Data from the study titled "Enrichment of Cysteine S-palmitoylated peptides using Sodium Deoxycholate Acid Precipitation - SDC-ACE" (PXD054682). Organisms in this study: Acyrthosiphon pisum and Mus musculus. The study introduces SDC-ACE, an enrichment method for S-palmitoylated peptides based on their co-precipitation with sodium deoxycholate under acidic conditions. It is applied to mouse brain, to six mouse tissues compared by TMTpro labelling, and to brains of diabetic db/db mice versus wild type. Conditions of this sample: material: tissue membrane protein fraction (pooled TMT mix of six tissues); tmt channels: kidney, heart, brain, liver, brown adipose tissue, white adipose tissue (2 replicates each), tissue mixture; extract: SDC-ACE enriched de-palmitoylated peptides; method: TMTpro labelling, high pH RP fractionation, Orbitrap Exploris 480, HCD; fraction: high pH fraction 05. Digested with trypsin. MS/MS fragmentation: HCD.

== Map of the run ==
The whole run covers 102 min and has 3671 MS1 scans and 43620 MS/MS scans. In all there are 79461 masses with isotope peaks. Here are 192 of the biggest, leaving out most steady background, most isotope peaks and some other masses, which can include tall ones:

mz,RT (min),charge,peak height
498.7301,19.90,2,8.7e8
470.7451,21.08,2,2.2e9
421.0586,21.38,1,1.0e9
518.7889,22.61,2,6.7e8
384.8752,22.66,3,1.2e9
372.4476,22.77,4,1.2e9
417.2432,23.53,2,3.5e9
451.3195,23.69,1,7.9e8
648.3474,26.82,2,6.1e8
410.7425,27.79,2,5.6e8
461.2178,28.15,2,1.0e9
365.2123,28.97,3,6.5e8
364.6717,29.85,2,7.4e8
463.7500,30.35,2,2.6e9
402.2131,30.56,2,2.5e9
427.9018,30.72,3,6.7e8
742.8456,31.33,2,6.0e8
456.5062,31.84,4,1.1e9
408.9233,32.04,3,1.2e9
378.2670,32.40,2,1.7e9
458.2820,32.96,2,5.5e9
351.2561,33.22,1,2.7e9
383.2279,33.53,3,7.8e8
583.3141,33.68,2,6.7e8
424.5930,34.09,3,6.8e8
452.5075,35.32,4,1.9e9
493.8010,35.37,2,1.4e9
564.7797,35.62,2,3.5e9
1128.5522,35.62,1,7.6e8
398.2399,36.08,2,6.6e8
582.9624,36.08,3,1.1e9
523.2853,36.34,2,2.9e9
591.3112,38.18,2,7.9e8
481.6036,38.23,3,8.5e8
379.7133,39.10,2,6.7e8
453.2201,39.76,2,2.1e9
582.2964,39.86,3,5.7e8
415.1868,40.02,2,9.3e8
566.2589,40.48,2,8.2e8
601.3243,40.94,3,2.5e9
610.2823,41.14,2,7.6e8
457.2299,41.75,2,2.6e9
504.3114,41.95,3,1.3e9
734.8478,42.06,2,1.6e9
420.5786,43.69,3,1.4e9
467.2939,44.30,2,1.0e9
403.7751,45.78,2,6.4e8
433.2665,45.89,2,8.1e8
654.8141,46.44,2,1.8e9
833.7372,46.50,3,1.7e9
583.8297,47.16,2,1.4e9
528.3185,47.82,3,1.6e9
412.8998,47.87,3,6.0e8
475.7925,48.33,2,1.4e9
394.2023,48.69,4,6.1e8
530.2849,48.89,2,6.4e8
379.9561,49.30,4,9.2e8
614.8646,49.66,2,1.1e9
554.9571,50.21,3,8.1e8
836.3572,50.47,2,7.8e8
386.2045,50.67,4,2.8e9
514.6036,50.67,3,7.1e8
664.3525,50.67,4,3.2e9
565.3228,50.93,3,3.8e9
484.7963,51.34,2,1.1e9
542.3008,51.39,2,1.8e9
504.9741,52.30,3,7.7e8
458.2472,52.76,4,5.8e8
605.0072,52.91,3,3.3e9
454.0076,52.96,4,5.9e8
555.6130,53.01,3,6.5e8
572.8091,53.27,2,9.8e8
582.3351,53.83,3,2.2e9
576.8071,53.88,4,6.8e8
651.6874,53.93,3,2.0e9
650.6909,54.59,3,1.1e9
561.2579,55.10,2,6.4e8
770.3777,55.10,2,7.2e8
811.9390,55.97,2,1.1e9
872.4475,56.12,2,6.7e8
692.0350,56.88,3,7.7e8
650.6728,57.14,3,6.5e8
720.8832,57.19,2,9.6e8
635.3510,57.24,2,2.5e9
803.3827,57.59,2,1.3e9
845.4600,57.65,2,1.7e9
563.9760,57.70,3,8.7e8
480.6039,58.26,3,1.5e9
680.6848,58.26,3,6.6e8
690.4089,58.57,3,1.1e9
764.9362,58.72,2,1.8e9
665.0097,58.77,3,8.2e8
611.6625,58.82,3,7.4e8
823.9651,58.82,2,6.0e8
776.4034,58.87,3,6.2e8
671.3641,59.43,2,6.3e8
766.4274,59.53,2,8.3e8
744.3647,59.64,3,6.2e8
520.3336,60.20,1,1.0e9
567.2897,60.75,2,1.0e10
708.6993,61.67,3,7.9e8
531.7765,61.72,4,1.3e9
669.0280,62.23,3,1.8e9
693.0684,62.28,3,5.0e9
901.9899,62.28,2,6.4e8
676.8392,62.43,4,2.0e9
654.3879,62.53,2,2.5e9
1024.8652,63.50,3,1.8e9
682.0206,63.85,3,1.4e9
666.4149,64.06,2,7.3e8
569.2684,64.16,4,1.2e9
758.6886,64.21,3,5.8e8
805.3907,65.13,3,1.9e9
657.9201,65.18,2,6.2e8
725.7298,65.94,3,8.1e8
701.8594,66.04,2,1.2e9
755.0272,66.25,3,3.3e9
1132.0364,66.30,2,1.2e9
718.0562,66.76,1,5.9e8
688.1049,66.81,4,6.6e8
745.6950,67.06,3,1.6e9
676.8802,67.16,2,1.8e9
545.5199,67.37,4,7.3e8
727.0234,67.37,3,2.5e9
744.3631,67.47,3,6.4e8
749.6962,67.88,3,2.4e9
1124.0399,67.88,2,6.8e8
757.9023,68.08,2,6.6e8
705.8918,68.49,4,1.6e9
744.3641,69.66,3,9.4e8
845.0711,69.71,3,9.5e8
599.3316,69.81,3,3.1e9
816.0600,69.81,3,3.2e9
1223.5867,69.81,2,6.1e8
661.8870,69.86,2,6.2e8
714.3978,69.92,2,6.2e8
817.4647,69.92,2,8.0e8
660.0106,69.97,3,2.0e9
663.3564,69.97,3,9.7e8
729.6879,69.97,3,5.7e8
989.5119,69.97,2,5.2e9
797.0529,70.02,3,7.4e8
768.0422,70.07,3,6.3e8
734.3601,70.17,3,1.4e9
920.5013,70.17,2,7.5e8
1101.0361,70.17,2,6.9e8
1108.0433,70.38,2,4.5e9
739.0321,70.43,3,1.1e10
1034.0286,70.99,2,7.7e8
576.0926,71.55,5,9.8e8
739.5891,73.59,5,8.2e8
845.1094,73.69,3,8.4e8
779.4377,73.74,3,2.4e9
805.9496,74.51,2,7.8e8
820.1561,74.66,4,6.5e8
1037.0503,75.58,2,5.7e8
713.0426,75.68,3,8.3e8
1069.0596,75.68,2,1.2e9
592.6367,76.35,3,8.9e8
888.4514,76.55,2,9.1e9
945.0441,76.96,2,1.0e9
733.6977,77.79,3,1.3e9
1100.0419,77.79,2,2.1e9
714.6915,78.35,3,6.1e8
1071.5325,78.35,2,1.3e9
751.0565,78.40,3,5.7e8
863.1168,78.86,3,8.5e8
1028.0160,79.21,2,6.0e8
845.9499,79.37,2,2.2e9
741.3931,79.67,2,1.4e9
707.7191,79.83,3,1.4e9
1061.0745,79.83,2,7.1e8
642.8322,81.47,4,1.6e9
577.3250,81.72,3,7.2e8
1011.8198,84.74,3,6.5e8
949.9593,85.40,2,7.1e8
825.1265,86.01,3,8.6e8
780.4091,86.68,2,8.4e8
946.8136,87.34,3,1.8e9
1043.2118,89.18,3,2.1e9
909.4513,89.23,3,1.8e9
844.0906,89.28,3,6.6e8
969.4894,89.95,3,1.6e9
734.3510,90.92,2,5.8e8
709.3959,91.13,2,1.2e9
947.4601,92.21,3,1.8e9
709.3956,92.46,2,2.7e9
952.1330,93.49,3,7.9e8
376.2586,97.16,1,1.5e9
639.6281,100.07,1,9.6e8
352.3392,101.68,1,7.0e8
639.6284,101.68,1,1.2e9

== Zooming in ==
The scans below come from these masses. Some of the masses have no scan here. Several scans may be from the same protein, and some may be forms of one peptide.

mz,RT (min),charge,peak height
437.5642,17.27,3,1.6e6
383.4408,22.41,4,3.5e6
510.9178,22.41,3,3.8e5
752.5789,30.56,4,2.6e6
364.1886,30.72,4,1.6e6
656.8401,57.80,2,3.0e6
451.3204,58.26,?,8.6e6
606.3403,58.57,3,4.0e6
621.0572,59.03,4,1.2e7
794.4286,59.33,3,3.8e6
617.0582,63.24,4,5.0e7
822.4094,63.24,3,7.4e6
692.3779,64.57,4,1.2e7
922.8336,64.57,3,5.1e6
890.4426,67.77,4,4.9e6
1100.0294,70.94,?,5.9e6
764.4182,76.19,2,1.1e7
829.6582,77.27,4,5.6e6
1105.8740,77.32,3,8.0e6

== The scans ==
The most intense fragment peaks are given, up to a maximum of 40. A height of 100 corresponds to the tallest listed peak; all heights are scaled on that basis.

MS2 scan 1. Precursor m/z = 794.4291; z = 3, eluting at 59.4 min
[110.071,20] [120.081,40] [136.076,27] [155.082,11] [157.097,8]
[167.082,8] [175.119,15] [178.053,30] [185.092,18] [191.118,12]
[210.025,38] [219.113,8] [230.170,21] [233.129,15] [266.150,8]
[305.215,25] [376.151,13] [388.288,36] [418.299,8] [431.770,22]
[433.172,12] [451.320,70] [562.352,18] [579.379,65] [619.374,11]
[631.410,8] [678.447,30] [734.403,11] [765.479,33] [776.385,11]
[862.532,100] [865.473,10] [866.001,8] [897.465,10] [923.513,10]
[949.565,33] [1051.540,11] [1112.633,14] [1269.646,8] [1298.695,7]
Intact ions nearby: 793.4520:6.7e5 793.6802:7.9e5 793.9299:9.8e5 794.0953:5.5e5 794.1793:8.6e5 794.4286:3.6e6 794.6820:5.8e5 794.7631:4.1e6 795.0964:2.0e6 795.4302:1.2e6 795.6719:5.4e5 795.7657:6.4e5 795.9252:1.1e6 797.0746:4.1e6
Marked peaks:
| m/z | ion |
|---|---|
| 120.081 | imm(F) |
| 136.076 | imm(Y) |
| 155.082 | int. GP |
| 157.097 | int. SP-CO |
| 167.082 | int. SP-H2O |
| 185.092 | int. SP |
| 191.118 | a2 |
| 219.113 | b2 |
| 305.215 | cleaved tag |
| 376.151 | int. PYD |
| 431.770 | y5 2+ |
| 433.172 | int. GPYD |
| 451.320 | y1 |
| 562.352 | y2-NH3 |
| 579.379 | y2 |
| 619.374 | int. K(tmtpro)GE |
| 678.447 | y3 |
| 734.403 | int. DK(tmtpro)GE |
| 765.479 | y4 |
| 862.532 | y5 |
| 865.473 | int. PYDK(tmtpro)G |
| 866.001 | y10 2+ |
| 923.513 | y11 2+ |
| 949.565 | y6 |
| 1112.633 | y7 |
| 1269.646 | b9 |
| 1298.695 | y9 |
Ranked matches: {"FAGPYDK(tmtpro)GEYSPSVQK(tmtpro)": "99%"}

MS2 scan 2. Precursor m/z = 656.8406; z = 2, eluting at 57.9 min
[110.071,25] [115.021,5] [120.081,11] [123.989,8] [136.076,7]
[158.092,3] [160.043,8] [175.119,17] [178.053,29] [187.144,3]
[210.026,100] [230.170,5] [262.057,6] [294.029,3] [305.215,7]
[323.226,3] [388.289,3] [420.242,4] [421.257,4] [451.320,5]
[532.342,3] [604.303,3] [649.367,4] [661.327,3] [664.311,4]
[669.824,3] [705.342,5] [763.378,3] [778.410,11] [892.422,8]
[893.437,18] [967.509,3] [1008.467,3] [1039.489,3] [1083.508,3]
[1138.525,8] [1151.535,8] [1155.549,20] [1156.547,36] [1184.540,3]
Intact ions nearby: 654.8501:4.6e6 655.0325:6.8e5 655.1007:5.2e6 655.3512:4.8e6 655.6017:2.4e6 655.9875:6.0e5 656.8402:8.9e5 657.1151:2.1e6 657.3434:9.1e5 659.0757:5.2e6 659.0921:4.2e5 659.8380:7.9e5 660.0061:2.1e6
Marked peaks:
| m/z | ion |
|---|---|
| 120.081 | imm(F) |
| 158.092 | y1-NH3 |
| 175.119 | y1 |
| 305.215 | cleaved tag |
| 420.242 | b1 |
| 421.257 | y3 |
| 649.367 | y5 |
| 664.311 | b3 |
| 763.378 | b4 |
| 778.410 | y6 |
| 892.422 | b5 |
| 893.437 | y7 |
| 1039.489 | b6 |
Ranked matches: {"(tmtpro)-N(deam)DEVEFVR": "99%"}

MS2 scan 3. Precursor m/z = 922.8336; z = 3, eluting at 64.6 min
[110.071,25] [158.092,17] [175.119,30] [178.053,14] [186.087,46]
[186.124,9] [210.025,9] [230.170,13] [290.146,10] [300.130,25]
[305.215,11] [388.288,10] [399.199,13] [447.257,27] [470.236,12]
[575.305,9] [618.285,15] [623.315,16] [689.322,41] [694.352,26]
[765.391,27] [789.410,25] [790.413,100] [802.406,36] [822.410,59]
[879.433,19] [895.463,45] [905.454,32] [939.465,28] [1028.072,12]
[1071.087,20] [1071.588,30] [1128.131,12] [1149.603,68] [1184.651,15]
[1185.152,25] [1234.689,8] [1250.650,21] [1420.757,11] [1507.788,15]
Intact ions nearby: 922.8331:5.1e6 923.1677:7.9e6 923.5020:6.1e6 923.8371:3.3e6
Marked peaks:
| m/z | ion |
|---|---|
| 110.071 | imm(H) |
| 158.092 | a2 |
| 175.119 | y1 |
| 186.087 | b2 |
| 290.146 | y2 |
| 300.130 | b3 |
| 305.215 | cleaved tag |
| 399.199 | b4 |
| 470.236 | y8 2+ |
| 575.305 | y10 2+ |
| 618.285 | y5 |
| 689.322 | y6 |
| 802.406 | y7 |
| 939.465 | y8 |
| 1071.087 | y17 2+ |
| 1071.588 | y17 2+ 13C |
| 1149.603 | y10 |
| 1184.651 | y19 2+ |
| 1185.152 | y19 2+ 13C |
| 1250.650 | y11 |
| 1420.757 | y13 |
| 1507.788 | y14 |
Ranked matches: {"NANVNLSNK(tmtpro)SGLTPLHLAAQEDR": "99%"}

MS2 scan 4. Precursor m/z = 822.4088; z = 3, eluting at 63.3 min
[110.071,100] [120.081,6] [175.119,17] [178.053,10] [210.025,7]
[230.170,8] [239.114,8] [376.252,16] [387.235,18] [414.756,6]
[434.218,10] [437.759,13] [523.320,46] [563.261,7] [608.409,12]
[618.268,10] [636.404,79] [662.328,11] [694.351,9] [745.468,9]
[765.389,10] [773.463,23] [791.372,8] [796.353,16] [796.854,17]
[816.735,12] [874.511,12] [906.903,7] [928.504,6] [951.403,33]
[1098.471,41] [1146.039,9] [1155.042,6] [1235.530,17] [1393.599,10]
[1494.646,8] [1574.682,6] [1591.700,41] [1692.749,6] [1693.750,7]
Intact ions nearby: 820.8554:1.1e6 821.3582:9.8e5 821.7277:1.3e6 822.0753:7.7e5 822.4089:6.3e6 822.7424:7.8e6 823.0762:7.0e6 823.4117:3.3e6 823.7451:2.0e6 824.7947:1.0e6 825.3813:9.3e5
Marked peaks:
| m/z | ion |
|---|---|
| 110.071 | imm(H) |
| 120.081 | imm(F) |
| 175.119 | y1 |
| 239.114 | int. HT |
| 376.252 | b1 |
| 387.235 | b4 2+ |
| 434.218 | y3 |
| 437.759 | b5 2+ |
| 523.320 | b2 |
| 563.261 | y4 |
| 608.409 | a3 |
| 618.268 | y9 2+ |
| 636.404 | b3 |
| 662.328 | y5 |
| 745.468 | a4 |
| 773.463 | b4 |
| 791.372 | y6 |
| 796.353 | y13 2+ |
| 796.854 | y13 2+ 13C |
| 816.735 | parent-NH3 3+ |
| 874.511 | b5 |
| 951.403 | y7 |
| 1098.471 | y8 |
| 1146.039 | b17 2+ |
| 1235.530 | y9 |
| 1393.599 | y11 |
| 1494.646 | y12 |
| 1574.682 | y13-NH3 |
| 1591.700 | y13 |
| 1692.749 | y14 |
| 1693.750 | y14 13C |
Ranked matches: {"(tmtpro)-AFIHTPTGTHFC(cam)EVEQMR": "99%"}

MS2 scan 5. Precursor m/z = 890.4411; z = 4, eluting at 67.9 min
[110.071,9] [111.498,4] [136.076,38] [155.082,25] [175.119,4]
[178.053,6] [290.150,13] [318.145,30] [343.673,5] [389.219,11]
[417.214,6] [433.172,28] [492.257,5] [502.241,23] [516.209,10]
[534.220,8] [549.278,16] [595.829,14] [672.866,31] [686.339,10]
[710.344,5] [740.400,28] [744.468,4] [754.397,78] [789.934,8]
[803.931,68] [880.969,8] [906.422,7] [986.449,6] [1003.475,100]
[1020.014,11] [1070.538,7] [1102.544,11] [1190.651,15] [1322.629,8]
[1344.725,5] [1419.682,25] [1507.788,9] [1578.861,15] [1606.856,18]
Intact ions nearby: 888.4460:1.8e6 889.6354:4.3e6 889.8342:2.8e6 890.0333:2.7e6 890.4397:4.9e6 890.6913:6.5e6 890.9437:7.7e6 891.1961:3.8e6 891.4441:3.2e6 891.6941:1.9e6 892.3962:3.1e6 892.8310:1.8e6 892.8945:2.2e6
Marked peaks:
| m/z | ion |
|---|---|
| 110.071 | imm(H) |
| 136.076 | imm(Y) |
| 155.082 | int. PG |
| 175.119 | y1 |
| 318.145 | int. PGY |
| 343.673 | y6 2+ |
| 417.214 | int. VPGY |
| 433.172 | int. PGYD |
| 492.257 | y4 |
| 502.241 | y9 2+ |
| 534.220 | int. PGYDT |
| 549.278 | y5 |
| 595.829 | b8 2+ |
| 672.866 | b10 2+ |
| 686.339 | y6 |
| 710.344 | y13 2+ |
| 744.468 | b4 |
| 754.397 | b11 2+ |
| 803.931 | b12 2+ |
| 880.969 | b14 2+ |
| 906.422 | y8 |
| 986.449 | y9-NH3 |
| 1003.475 | y9 |
| 1020.014 | b16 2+ |
| 1070.538 | b17 2+ |
| 1102.544 | y10 |
| 1190.651 | b8 |
| 1322.629 | y12 |
| 1344.725 | b10 |
| 1419.682 | y13 |
| 1507.788 | b11 |
| 1578.861 | a12 |
| 1606.856 | b12 |
Ranked matches: {"(tmtpro)-SRPVPGYEPGYVPGYDTPGYVPGYHGPGYR": "99%"}

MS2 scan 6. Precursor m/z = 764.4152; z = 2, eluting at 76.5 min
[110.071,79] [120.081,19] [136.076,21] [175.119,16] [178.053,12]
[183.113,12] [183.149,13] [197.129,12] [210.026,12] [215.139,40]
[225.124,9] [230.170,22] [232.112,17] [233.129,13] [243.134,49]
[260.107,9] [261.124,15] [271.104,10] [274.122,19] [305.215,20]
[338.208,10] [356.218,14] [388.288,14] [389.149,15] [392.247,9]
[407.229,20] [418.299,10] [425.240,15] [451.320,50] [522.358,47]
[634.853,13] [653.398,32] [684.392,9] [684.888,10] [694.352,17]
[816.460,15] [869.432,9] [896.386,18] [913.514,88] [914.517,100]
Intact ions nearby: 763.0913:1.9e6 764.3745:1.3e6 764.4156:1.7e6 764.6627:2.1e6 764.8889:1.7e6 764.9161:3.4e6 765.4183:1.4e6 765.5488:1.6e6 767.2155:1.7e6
Marked peaks:
| m/z | ion |
|---|---|
| 136.076 | imm(Y) |
| 197.129 | int. VP |
| 215.139 | a2 |
| 225.124 | b2-H2O |
| 232.112 | int. C(cam)V-CO |
| 233.129 | int. PY-CO |
| 243.134 | b2 |
| 260.107 | int. C(cam)V |
| 261.124 | int. PY |
| 274.122 | int. IC(cam) |
| 305.215 | cleaved tag |
| 338.208 | b3-H2O |
| 356.218 | b3 |
| 451.320 | y1 |
| 522.358 | y2 |
| 653.398 | y3 |
| 816.460 | y4 |
| 913.514 | y5 |
| 914.517 | y5 13C |
Ranked matches: {"ELIC(cam)VPYMAK(tmtpro)": "98%"}

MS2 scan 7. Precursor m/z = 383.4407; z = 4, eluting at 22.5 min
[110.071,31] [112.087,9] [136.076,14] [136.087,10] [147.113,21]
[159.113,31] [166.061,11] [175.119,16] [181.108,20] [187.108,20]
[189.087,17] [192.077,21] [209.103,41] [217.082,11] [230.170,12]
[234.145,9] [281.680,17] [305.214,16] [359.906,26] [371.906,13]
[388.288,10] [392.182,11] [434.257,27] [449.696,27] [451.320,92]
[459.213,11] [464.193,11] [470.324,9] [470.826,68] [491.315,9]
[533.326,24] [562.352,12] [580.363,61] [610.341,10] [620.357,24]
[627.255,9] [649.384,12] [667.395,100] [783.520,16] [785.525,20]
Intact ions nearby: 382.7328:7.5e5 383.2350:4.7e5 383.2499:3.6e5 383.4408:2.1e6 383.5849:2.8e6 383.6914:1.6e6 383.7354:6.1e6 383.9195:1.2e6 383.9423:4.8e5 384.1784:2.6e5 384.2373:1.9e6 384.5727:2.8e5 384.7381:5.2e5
Marked peaks:
| m/z | ion |
|---|---|
| 112.087 | imm(R-NH3) |
| 136.076 | imm(Y) |
| 175.119 | y1 |
| 305.214 | cleaved tag |
| 392.182 | y5 2+ |
| 449.696 | y6 2+ |
| 464.193 | y3 |
| 627.255 | y4 |
Ranked matches: {"(tmtpro)-GRDDRYC(cam)ER": "90%"}

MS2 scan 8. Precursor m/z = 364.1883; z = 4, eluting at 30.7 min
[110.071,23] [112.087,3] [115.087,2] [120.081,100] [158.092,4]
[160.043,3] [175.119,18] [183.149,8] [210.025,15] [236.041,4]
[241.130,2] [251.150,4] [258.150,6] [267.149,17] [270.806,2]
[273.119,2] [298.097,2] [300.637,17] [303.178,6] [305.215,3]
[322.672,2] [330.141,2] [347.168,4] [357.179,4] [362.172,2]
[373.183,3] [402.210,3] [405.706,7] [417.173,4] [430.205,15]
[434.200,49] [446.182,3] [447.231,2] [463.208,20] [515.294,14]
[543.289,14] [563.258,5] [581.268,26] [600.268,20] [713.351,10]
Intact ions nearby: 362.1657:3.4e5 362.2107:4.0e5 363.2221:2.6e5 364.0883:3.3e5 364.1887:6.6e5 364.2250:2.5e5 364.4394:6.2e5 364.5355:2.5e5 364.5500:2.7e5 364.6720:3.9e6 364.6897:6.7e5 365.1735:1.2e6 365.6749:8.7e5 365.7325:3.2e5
Marked peaks:
| m/z | ion |
|---|---|
| 110.071 | imm(H) |
| 112.087 | imm(R-NH3) |
| 158.092 | y1-NH3 |
| 175.119 | y1 |
| 241.130 | b2-NH3 |
| 270.806 | y7 3+ |
| 300.637 | y5 2+ |
| 303.178 | y3 |
| 322.672 | b6 2+ |
| 357.179 | y6 2+ |
| 373.183 | b3 |
| 402.210 | a4 |
| 405.706 | y7 2+ |
| 430.205 | b4 |
| 446.182 | y4-NH3 |
| 463.208 | y4 |
| 515.294 | a5 |
| 543.289 | b5 |
| 600.268 | y5 |
| 713.351 | y6 |
Ranked matches: {"TRDGLTPLHC(cam)GAR": "99%"}

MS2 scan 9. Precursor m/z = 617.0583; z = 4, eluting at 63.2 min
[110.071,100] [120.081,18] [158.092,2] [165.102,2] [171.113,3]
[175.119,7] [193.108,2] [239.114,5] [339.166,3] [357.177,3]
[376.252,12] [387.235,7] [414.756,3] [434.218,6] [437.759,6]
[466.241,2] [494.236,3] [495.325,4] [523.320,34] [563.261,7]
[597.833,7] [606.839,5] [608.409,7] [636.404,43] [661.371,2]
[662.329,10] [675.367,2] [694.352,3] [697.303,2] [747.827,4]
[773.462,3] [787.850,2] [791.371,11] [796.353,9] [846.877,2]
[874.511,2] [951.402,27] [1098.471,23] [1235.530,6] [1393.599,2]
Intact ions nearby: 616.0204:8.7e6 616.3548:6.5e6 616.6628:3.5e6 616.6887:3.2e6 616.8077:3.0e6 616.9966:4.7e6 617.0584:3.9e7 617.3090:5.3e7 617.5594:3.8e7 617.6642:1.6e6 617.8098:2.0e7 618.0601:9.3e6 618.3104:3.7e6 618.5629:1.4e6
The same neutral mass as scan 4, in a different charge state and at about the same time. Recurring here: scan 4's y4, y5, y6, y7, y8, y9, y11 and y13 2+.
Marked peaks:
| m/z | ion |
|---|---|
| 110.071 | imm(H) |
| 120.081 | imm(F) |
| 158.092 | y1-NH3 |
| 175.119 | y1 |
| 239.114 | int. HT |
| 339.166 | int. VEQ-H2O |
| 357.177 | int. VEQ |
| 376.252 | b1 |
| 387.235 | b4 2+ |
| 434.218 | y3 |
| 437.759 | b5 2+ |
| 494.236 | int. PTGTH |
| 495.325 | a2 |
| 523.320 | b2 |
| 563.261 | y4 |
| 606.839 | b9-H2O 2+ |
| 608.409 | a3 |
| 636.404 | b3 |
| 662.329 | y5 |
| 675.367 | b10-H2O 2+ |
| 697.303 | y11 2+ |
| 747.827 | y12 2+ |
| 773.462 | b4 |
| 791.371 | y6 |
| 796.353 | y13 2+ |
| 846.877 | y14 2+ |
| 874.511 | b5 |
| 951.402 | y7 |
| 1098.471 | y8 |
| 1235.530 | y9 |
| 1393.599 | y11 |
Ranked matches: {"(tmtpro)-AFIHTPTGTHFC(cam)EVEQMR": "99%"}

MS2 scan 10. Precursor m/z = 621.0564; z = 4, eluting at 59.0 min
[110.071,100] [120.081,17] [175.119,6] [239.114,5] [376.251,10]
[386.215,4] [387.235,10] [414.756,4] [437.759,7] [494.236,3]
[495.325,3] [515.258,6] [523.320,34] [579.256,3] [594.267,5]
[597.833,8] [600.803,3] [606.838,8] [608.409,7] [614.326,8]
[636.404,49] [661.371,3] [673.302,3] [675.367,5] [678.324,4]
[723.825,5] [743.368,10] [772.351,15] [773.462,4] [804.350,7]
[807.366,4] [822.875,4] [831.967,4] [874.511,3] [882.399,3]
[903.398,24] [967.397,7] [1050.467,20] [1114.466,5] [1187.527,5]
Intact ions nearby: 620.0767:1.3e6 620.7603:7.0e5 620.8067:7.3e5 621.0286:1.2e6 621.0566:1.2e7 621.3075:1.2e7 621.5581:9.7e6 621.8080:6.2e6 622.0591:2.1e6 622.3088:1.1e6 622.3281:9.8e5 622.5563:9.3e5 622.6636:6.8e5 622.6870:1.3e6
Compared with scan 4, this peptide measures about 15.99 Da heavier. Shared peaks include scan 4's b1, b2, b3, b4, b4 2+, b5, b5 2+ and y1. Shifted by that mass: that scan's y4 to 579.256, y5 to 678.324, y6 to 807.366, y7 to 967.397, y8 to 1114.466.
Marked peaks:
| m/z | ion |
|---|---|
| 110.071 | imm(H) |
| 120.081 | imm(F) |
| 175.119 | y1 |
| 239.114 | int. HT |
| 376.251 | b1 |
| 386.215 | y3-CH4SO |
| 387.235 | b4 2+ |
| 437.759 | b5 2+ |
| 494.236 | int. PTGTH |
| 495.325 | a2 |
| 515.258 | y4-CH4SO |
| 523.320 | b2 |
| 579.256 | y4 |
| 606.838 | b9-H2O 2+ |
| 608.409 | a3 |
| 614.326 | y5-CH4SO |
| 636.404 | b3 |
| 675.367 | b10-H2O 2+ |
| 678.324 | y5 |
| 743.368 | y6-CH4SO |
| 772.351 | y13-CH4SO 2+ |
| 773.462 | b4 |
| 804.350 | y13 2+ |
| 807.366 | y6 |
| 874.511 | b5 |
| 903.398 | y7-CH4SO |
| 967.397 | y7 |
| 1050.467 | y8-CH4SO |
| 1114.466 | y8 |
| 1187.527 | y9-CH4SO |
Ranked matches: {"(tmtpro)-AFIHTPTGTHFC(cam)EVEQM(ox)R": "99%"}

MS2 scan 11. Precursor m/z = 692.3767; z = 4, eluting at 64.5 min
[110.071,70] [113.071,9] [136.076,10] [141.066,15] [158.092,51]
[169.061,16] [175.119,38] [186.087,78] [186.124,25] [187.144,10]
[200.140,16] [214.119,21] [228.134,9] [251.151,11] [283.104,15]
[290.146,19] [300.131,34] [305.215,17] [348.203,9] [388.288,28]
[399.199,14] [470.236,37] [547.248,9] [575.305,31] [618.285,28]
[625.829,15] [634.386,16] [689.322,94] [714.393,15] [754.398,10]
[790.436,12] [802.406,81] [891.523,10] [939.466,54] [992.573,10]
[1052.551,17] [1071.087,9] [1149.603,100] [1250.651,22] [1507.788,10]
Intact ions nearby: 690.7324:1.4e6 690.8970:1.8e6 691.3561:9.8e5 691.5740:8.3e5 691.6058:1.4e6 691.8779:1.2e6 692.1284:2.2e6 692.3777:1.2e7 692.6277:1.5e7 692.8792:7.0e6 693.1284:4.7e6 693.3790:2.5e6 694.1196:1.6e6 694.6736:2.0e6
Same neutral mass as scan 3, at another charge and at about the same time. The peaks in common include that scan's y7, y8, y8 2+, y10, y10 2+, y11, y14 and y17 2+.
Marked peaks:
| m/z | ion |
|---|---|
| 110.071 | imm(H) |
| 158.092 | a2 |
| 169.061 | b2-NH3 |
| 175.119 | y1 |
| 186.087 | b2 |
| 186.124 | int. NV-CO |
| 200.140 | int. NL-CO |
| 214.119 | int. NV |
| 228.134 | int. NL |
| 251.151 | int. LH |
| 283.104 | b3-NH3 |
| 290.146 | y2 |
| 300.131 | b3 |
| 305.215 | cleaved tag |
| 348.203 | int. PLH |
| 399.199 | b4 |
| 470.236 | y8 2+ |
| 547.248 | y4 |
| 575.305 | y10 2+ |
| 618.285 | y5 |
| 625.829 | y11 2+ |
| 634.386 | int. SNK(tmtpro) |
| 689.322 | y6 |
| 714.393 | y17 3+ |
| 754.398 | y14 2+ |
| 802.406 | y7 |
| 939.466 | y8 |
| 1052.551 | y9 |
| 1071.087 | y17 2+ |
| 1149.603 | y10 |
| 1250.651 | y11 |
| 1507.788 | y14 |
Ranked matches: {"NANVNLSNK(tmtpro)SGLTPLHLAAQEDR": "99%"}

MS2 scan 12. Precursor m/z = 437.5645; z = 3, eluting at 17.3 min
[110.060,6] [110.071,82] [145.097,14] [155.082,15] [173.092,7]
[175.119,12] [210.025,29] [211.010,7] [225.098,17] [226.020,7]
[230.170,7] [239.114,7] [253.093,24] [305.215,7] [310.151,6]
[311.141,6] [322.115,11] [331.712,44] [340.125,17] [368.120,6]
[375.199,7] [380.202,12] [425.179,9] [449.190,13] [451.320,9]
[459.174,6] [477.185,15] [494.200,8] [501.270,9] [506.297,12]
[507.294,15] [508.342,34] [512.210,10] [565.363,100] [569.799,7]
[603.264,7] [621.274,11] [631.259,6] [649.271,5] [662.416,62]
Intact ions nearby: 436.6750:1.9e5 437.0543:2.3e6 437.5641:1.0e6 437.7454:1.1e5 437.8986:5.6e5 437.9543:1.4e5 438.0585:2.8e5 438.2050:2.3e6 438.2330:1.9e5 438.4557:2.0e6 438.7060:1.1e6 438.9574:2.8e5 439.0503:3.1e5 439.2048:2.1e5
Marked peaks:
| m/z | ion |
|---|---|
| 110.071 | imm(H) |
| 145.097 | a2 |
| 155.082 | b2-H2O |
| 173.092 | b2 |
| 225.098 | int. SH |
| 239.114 | int. TH |
| 253.093 | int. HD |
| 305.215 | cleaved tag |
| 310.151 | b3 |
| 322.115 | int. HDS-H2O |
| 331.712 | y4 2+ |
| 340.125 | int. HDS |
| 380.202 | y8 3+ |
| 425.179 | b4 |
| 451.320 | y1 |
| 477.185 | int. HDSH |
| 494.200 | b5-H2O |
| 501.270 | y7 2+ |
| 508.342 | y2 |
| 512.210 | b5 |
| 565.363 | y3 |
| 569.799 | y8 2+ |
| 621.274 | a6 |
| 631.259 | b6-H2O |
| 649.271 | b6 |
| 662.416 | y4 |
Ranked matches: {"ATHDSHPGGK(tmtpro)": "99%"}

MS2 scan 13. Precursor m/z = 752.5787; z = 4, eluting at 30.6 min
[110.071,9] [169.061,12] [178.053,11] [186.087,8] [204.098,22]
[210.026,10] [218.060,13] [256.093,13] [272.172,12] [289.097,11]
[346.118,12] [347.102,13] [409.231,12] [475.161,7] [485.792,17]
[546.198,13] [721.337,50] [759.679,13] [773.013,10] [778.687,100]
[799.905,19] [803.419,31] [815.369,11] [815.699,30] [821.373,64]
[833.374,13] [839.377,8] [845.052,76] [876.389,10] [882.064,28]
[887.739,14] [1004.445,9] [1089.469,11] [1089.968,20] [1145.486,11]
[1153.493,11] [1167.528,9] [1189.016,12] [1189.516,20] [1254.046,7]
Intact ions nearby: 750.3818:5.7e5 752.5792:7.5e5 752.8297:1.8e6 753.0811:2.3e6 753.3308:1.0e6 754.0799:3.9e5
Marked peaks:
| m/z | ion |
|---|---|
| 110.071 | imm(H) |
| 169.061 | b2-H2O |
| 186.087 | int. QG |
| 218.060 | int. GC(cam) |
| 272.172 | y2 |
| 289.097 | int. C(cam)Q |
| 346.118 | int. GC(cam)Q |
| 347.102 | b3 |
| 409.231 | y3 |
| 475.161 | b4 |
| 485.792 | y5 2+ |
| 546.198 | b5 |
| 721.337 | y15 3+ |
| 759.679 | y16 3+ |
| 778.687 | y17 3+ |
| 799.905 | y11 2+ |
| 821.373 | y18 3+ |
| 845.052 | y19 3+ |
| 887.739 | y20 3+ |
| 1167.528 | y17 2+ |
Ranked matches: {"(ac)-SGC(cam)QAQGDC(cam)C(cam)SRPC(cam)GAQDK(tmtpro)EHPR": "90%"}

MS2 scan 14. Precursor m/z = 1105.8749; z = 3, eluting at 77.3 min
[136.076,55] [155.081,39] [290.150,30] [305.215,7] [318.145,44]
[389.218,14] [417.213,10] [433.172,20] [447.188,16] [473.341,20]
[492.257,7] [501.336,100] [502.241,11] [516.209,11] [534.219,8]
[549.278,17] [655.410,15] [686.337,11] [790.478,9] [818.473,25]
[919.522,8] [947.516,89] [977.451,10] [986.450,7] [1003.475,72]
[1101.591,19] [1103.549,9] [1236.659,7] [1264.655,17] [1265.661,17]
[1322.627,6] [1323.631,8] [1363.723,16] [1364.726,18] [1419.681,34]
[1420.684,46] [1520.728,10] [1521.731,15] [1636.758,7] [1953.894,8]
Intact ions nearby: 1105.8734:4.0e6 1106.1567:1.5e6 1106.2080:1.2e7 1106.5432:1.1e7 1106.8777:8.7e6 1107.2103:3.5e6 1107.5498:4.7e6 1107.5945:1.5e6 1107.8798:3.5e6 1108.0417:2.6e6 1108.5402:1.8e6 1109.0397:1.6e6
Relative to scan 5, the neutral mass is about 243.13 Da lighter. The peaks in common include that scan's y4, y5, y6, y9, y9 2+, y12 and y13. Moved by the same mass: that scan's b4 to 501.336 (b2 here), b8 to 947.516 (b6 here), b10 to 1101.591 (b8 here), b11 to 1264.655 (b9 here), b12 to 1363.723 (b10 here).
Marked peaks:
| m/z | ion |
|---|---|
| 136.076 | imm(Y) |
| 155.081 | int. PG |
| 305.215 | cleaved tag |
| 318.145 | int. PGY |
| 417.213 | int. VPGY |
| 433.172 | int. PGYD |
| 447.188 | int. PGYE |
| 473.341 | a2 |
| 492.257 | y4 |
| 501.336 | b2 |
| 502.241 | y9 2+ |
| 534.219 | int. PGYDT |
| 549.278 | y5 |
| 655.410 | b4 |
| 686.337 | y6 |
| 790.478 | a5 |
| 818.473 | b5 |
| 919.522 | a6 |
| 947.516 | b6 |
| 986.450 | y9-NH3 |
| 1003.475 | y9 |
| 1101.591 | b8 |
| 1236.659 | a9 |
| 1264.655 | b9 |
| 1265.661 | b9 13C |
| 1322.627 | y12 |
| 1323.631 | y12 13C |
| 1363.723 | b10 |
| 1364.726 | b10 13C |
| 1419.681 | y13 |
| 1420.684 | y13 13C |
| 1520.728 | y14 |
| 1521.731 | y14 13C |
Ranked matches: {"(tmtpro)-PVPGYEPGYVPGYDTPGYVPGYHGPGYR": "99%"}

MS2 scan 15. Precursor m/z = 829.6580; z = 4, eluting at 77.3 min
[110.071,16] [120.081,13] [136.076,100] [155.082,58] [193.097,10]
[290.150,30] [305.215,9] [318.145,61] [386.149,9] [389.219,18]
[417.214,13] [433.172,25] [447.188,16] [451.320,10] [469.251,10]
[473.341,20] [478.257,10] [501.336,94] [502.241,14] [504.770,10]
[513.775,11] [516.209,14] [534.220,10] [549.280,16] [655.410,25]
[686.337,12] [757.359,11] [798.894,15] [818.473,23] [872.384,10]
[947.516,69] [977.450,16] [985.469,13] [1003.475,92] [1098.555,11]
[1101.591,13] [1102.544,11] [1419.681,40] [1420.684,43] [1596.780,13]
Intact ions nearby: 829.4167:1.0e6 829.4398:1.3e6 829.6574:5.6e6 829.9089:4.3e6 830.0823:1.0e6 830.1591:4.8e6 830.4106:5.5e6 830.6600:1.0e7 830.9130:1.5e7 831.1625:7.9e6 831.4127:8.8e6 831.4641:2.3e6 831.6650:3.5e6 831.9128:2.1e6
Same neutral mass as scan 14, at another charge and at about the same time. Recurring here: that scan's b5, b6, b8, y5, y6, y9, y9 2+ and y13.
Marked peaks:
| m/z | ion |
|---|---|
| 110.071 | imm(H) |
| 136.076 | imm(Y) |
| 155.082 | int. PG |
| 305.215 | cleaved tag |
| 318.145 | int. PGY |
| 417.214 | int. VPGY |
| 433.172 | int. PGYD |
| 447.188 | int. PGYE |
| 473.341 | a2 |
| 501.336 | b2 |
| 502.241 | y9 2+ |
| 534.220 | int. PGYDT |
| 549.280 | y5 |
| 655.410 | b4 |
| 686.337 | y6 |
| 818.473 | b5 |
| 947.516 | b6 |
| 1003.475 | y9 |
| 1101.591 | b8 |
| 1102.544 | y10 |
| 1419.681 | y13 |
| 1420.684 | y13 13C |
Ranked matches: {"(tmtpro)-PVPGYEPGYVPGYDTPGYVPGYHGPGYR": "90%"}

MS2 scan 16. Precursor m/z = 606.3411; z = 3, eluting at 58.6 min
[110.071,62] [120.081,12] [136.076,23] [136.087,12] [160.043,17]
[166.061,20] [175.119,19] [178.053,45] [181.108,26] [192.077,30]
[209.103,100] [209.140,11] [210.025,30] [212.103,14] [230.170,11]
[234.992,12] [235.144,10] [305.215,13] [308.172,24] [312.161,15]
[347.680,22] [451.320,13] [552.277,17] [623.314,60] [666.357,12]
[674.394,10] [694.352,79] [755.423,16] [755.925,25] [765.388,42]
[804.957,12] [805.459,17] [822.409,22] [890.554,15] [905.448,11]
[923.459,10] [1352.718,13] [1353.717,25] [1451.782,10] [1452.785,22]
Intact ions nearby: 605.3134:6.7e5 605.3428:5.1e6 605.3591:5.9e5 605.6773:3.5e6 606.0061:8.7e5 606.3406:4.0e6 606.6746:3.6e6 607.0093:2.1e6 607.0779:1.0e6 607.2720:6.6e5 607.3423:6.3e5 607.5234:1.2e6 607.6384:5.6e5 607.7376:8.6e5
Marked peaks:
| m/z | ion |
|---|---|
| 110.071 | imm(H) |
| 136.076 | imm(Y) |
| 175.119 | y1 |
| 181.108 | a2 |
| 209.103 | b2 |
| 305.215 | cleaved tag |
| 308.172 | b3 |
| 755.423 | y9 2+ |
| 755.925 | y9 2+ 13C |
| 804.957 | y10 2+ |
| 805.459 | y10 2+ 13C |
| 890.554 | y4 |
Ranked matches: {"AHVYVEEVPWK(tmtpro)R": "65%"}

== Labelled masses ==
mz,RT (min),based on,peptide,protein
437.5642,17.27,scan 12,ATHDSHPGGK(tmtpro),Cntnap1
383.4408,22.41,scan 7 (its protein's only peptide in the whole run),(tmtpro)-GRDDRYC(cam)ER,Ang (rests on one peptide)
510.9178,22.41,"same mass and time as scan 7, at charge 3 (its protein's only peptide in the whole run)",(tmtpro)-GRDDRYC(cam)ER,Ang (rests on one peptide)
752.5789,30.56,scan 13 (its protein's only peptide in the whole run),(ac)-SGC(cam)QAQGDC(cam)C(cam)SRPC(cam)GAQDK(tmtpro)EHPR,Apip (rests on one peptide)
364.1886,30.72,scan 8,TRDGLTPLHC(cam)GAR,Ank3
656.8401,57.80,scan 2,(tmtpro)-N(deam)DEVEFVR,Uox
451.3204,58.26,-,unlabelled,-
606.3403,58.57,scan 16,AHVYVEEVPWK(tmtpro)R (uncertain),"Uox, if the peptide is right"
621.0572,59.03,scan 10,(tmtpro)-AFIHTPTGTHFC(cam)EVEQM(ox)R,Uox
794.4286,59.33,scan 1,FAGPYDK(tmtpro)GEYSPSVQK(tmtpro),Uox
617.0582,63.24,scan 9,(tmtpro)-AFIHTPTGTHFC(cam)EVEQMR,Uox
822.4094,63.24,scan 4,(tmtpro)-AFIHTPTGTHFC(cam)EVEQMR,Uox
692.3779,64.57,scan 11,NANVNLSNK(tmtpro)SGLTPLHLAAQEDR,Ank3
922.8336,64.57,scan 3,NANVNLSNK(tmtpro)SGLTPLHLAAQEDR,Ank3
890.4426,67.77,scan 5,(tmtpro)-SRPVPGYEPGYVPGYDTPGYVPGYHGPGYR,Cntnap1
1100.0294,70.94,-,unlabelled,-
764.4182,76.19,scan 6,ELIC(cam)VPYMAK(tmtpro),Ank3 (or a close relative)
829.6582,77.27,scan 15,(tmtpro)-PVPGYEPGYVPGYDTPGYVPGYHGPGYR,Cntnap1
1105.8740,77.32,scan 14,(tmtpro)-PVPGYEPGYVPGYDTPGYVPGYHGPGYR,Cntnap1

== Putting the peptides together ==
- Scans 1, 2, 4, 9 and 10: 3 peptides of Uricase (Uox, P25688). These scans cover residues 11-18, 130-147 and 221-236 of its 303 residues. Scan 16 may belong here too.
- Scans 3, 6, 8 and 11: 3 peptides of Ankyrin-3 (Ank3, G5E8K5). These scans cover residues 281-293, 670-692 and 1305-1314 of its 1961 residues. 1 of the peptides could also come from a close relative.
- Scans 5, 12, 14 and 15: 3 peptides of Contactin-associated protein 1 (Cntnap1, O54991). These scans cover residues 1030-1059 and 1323-1332 of its 1385 residues.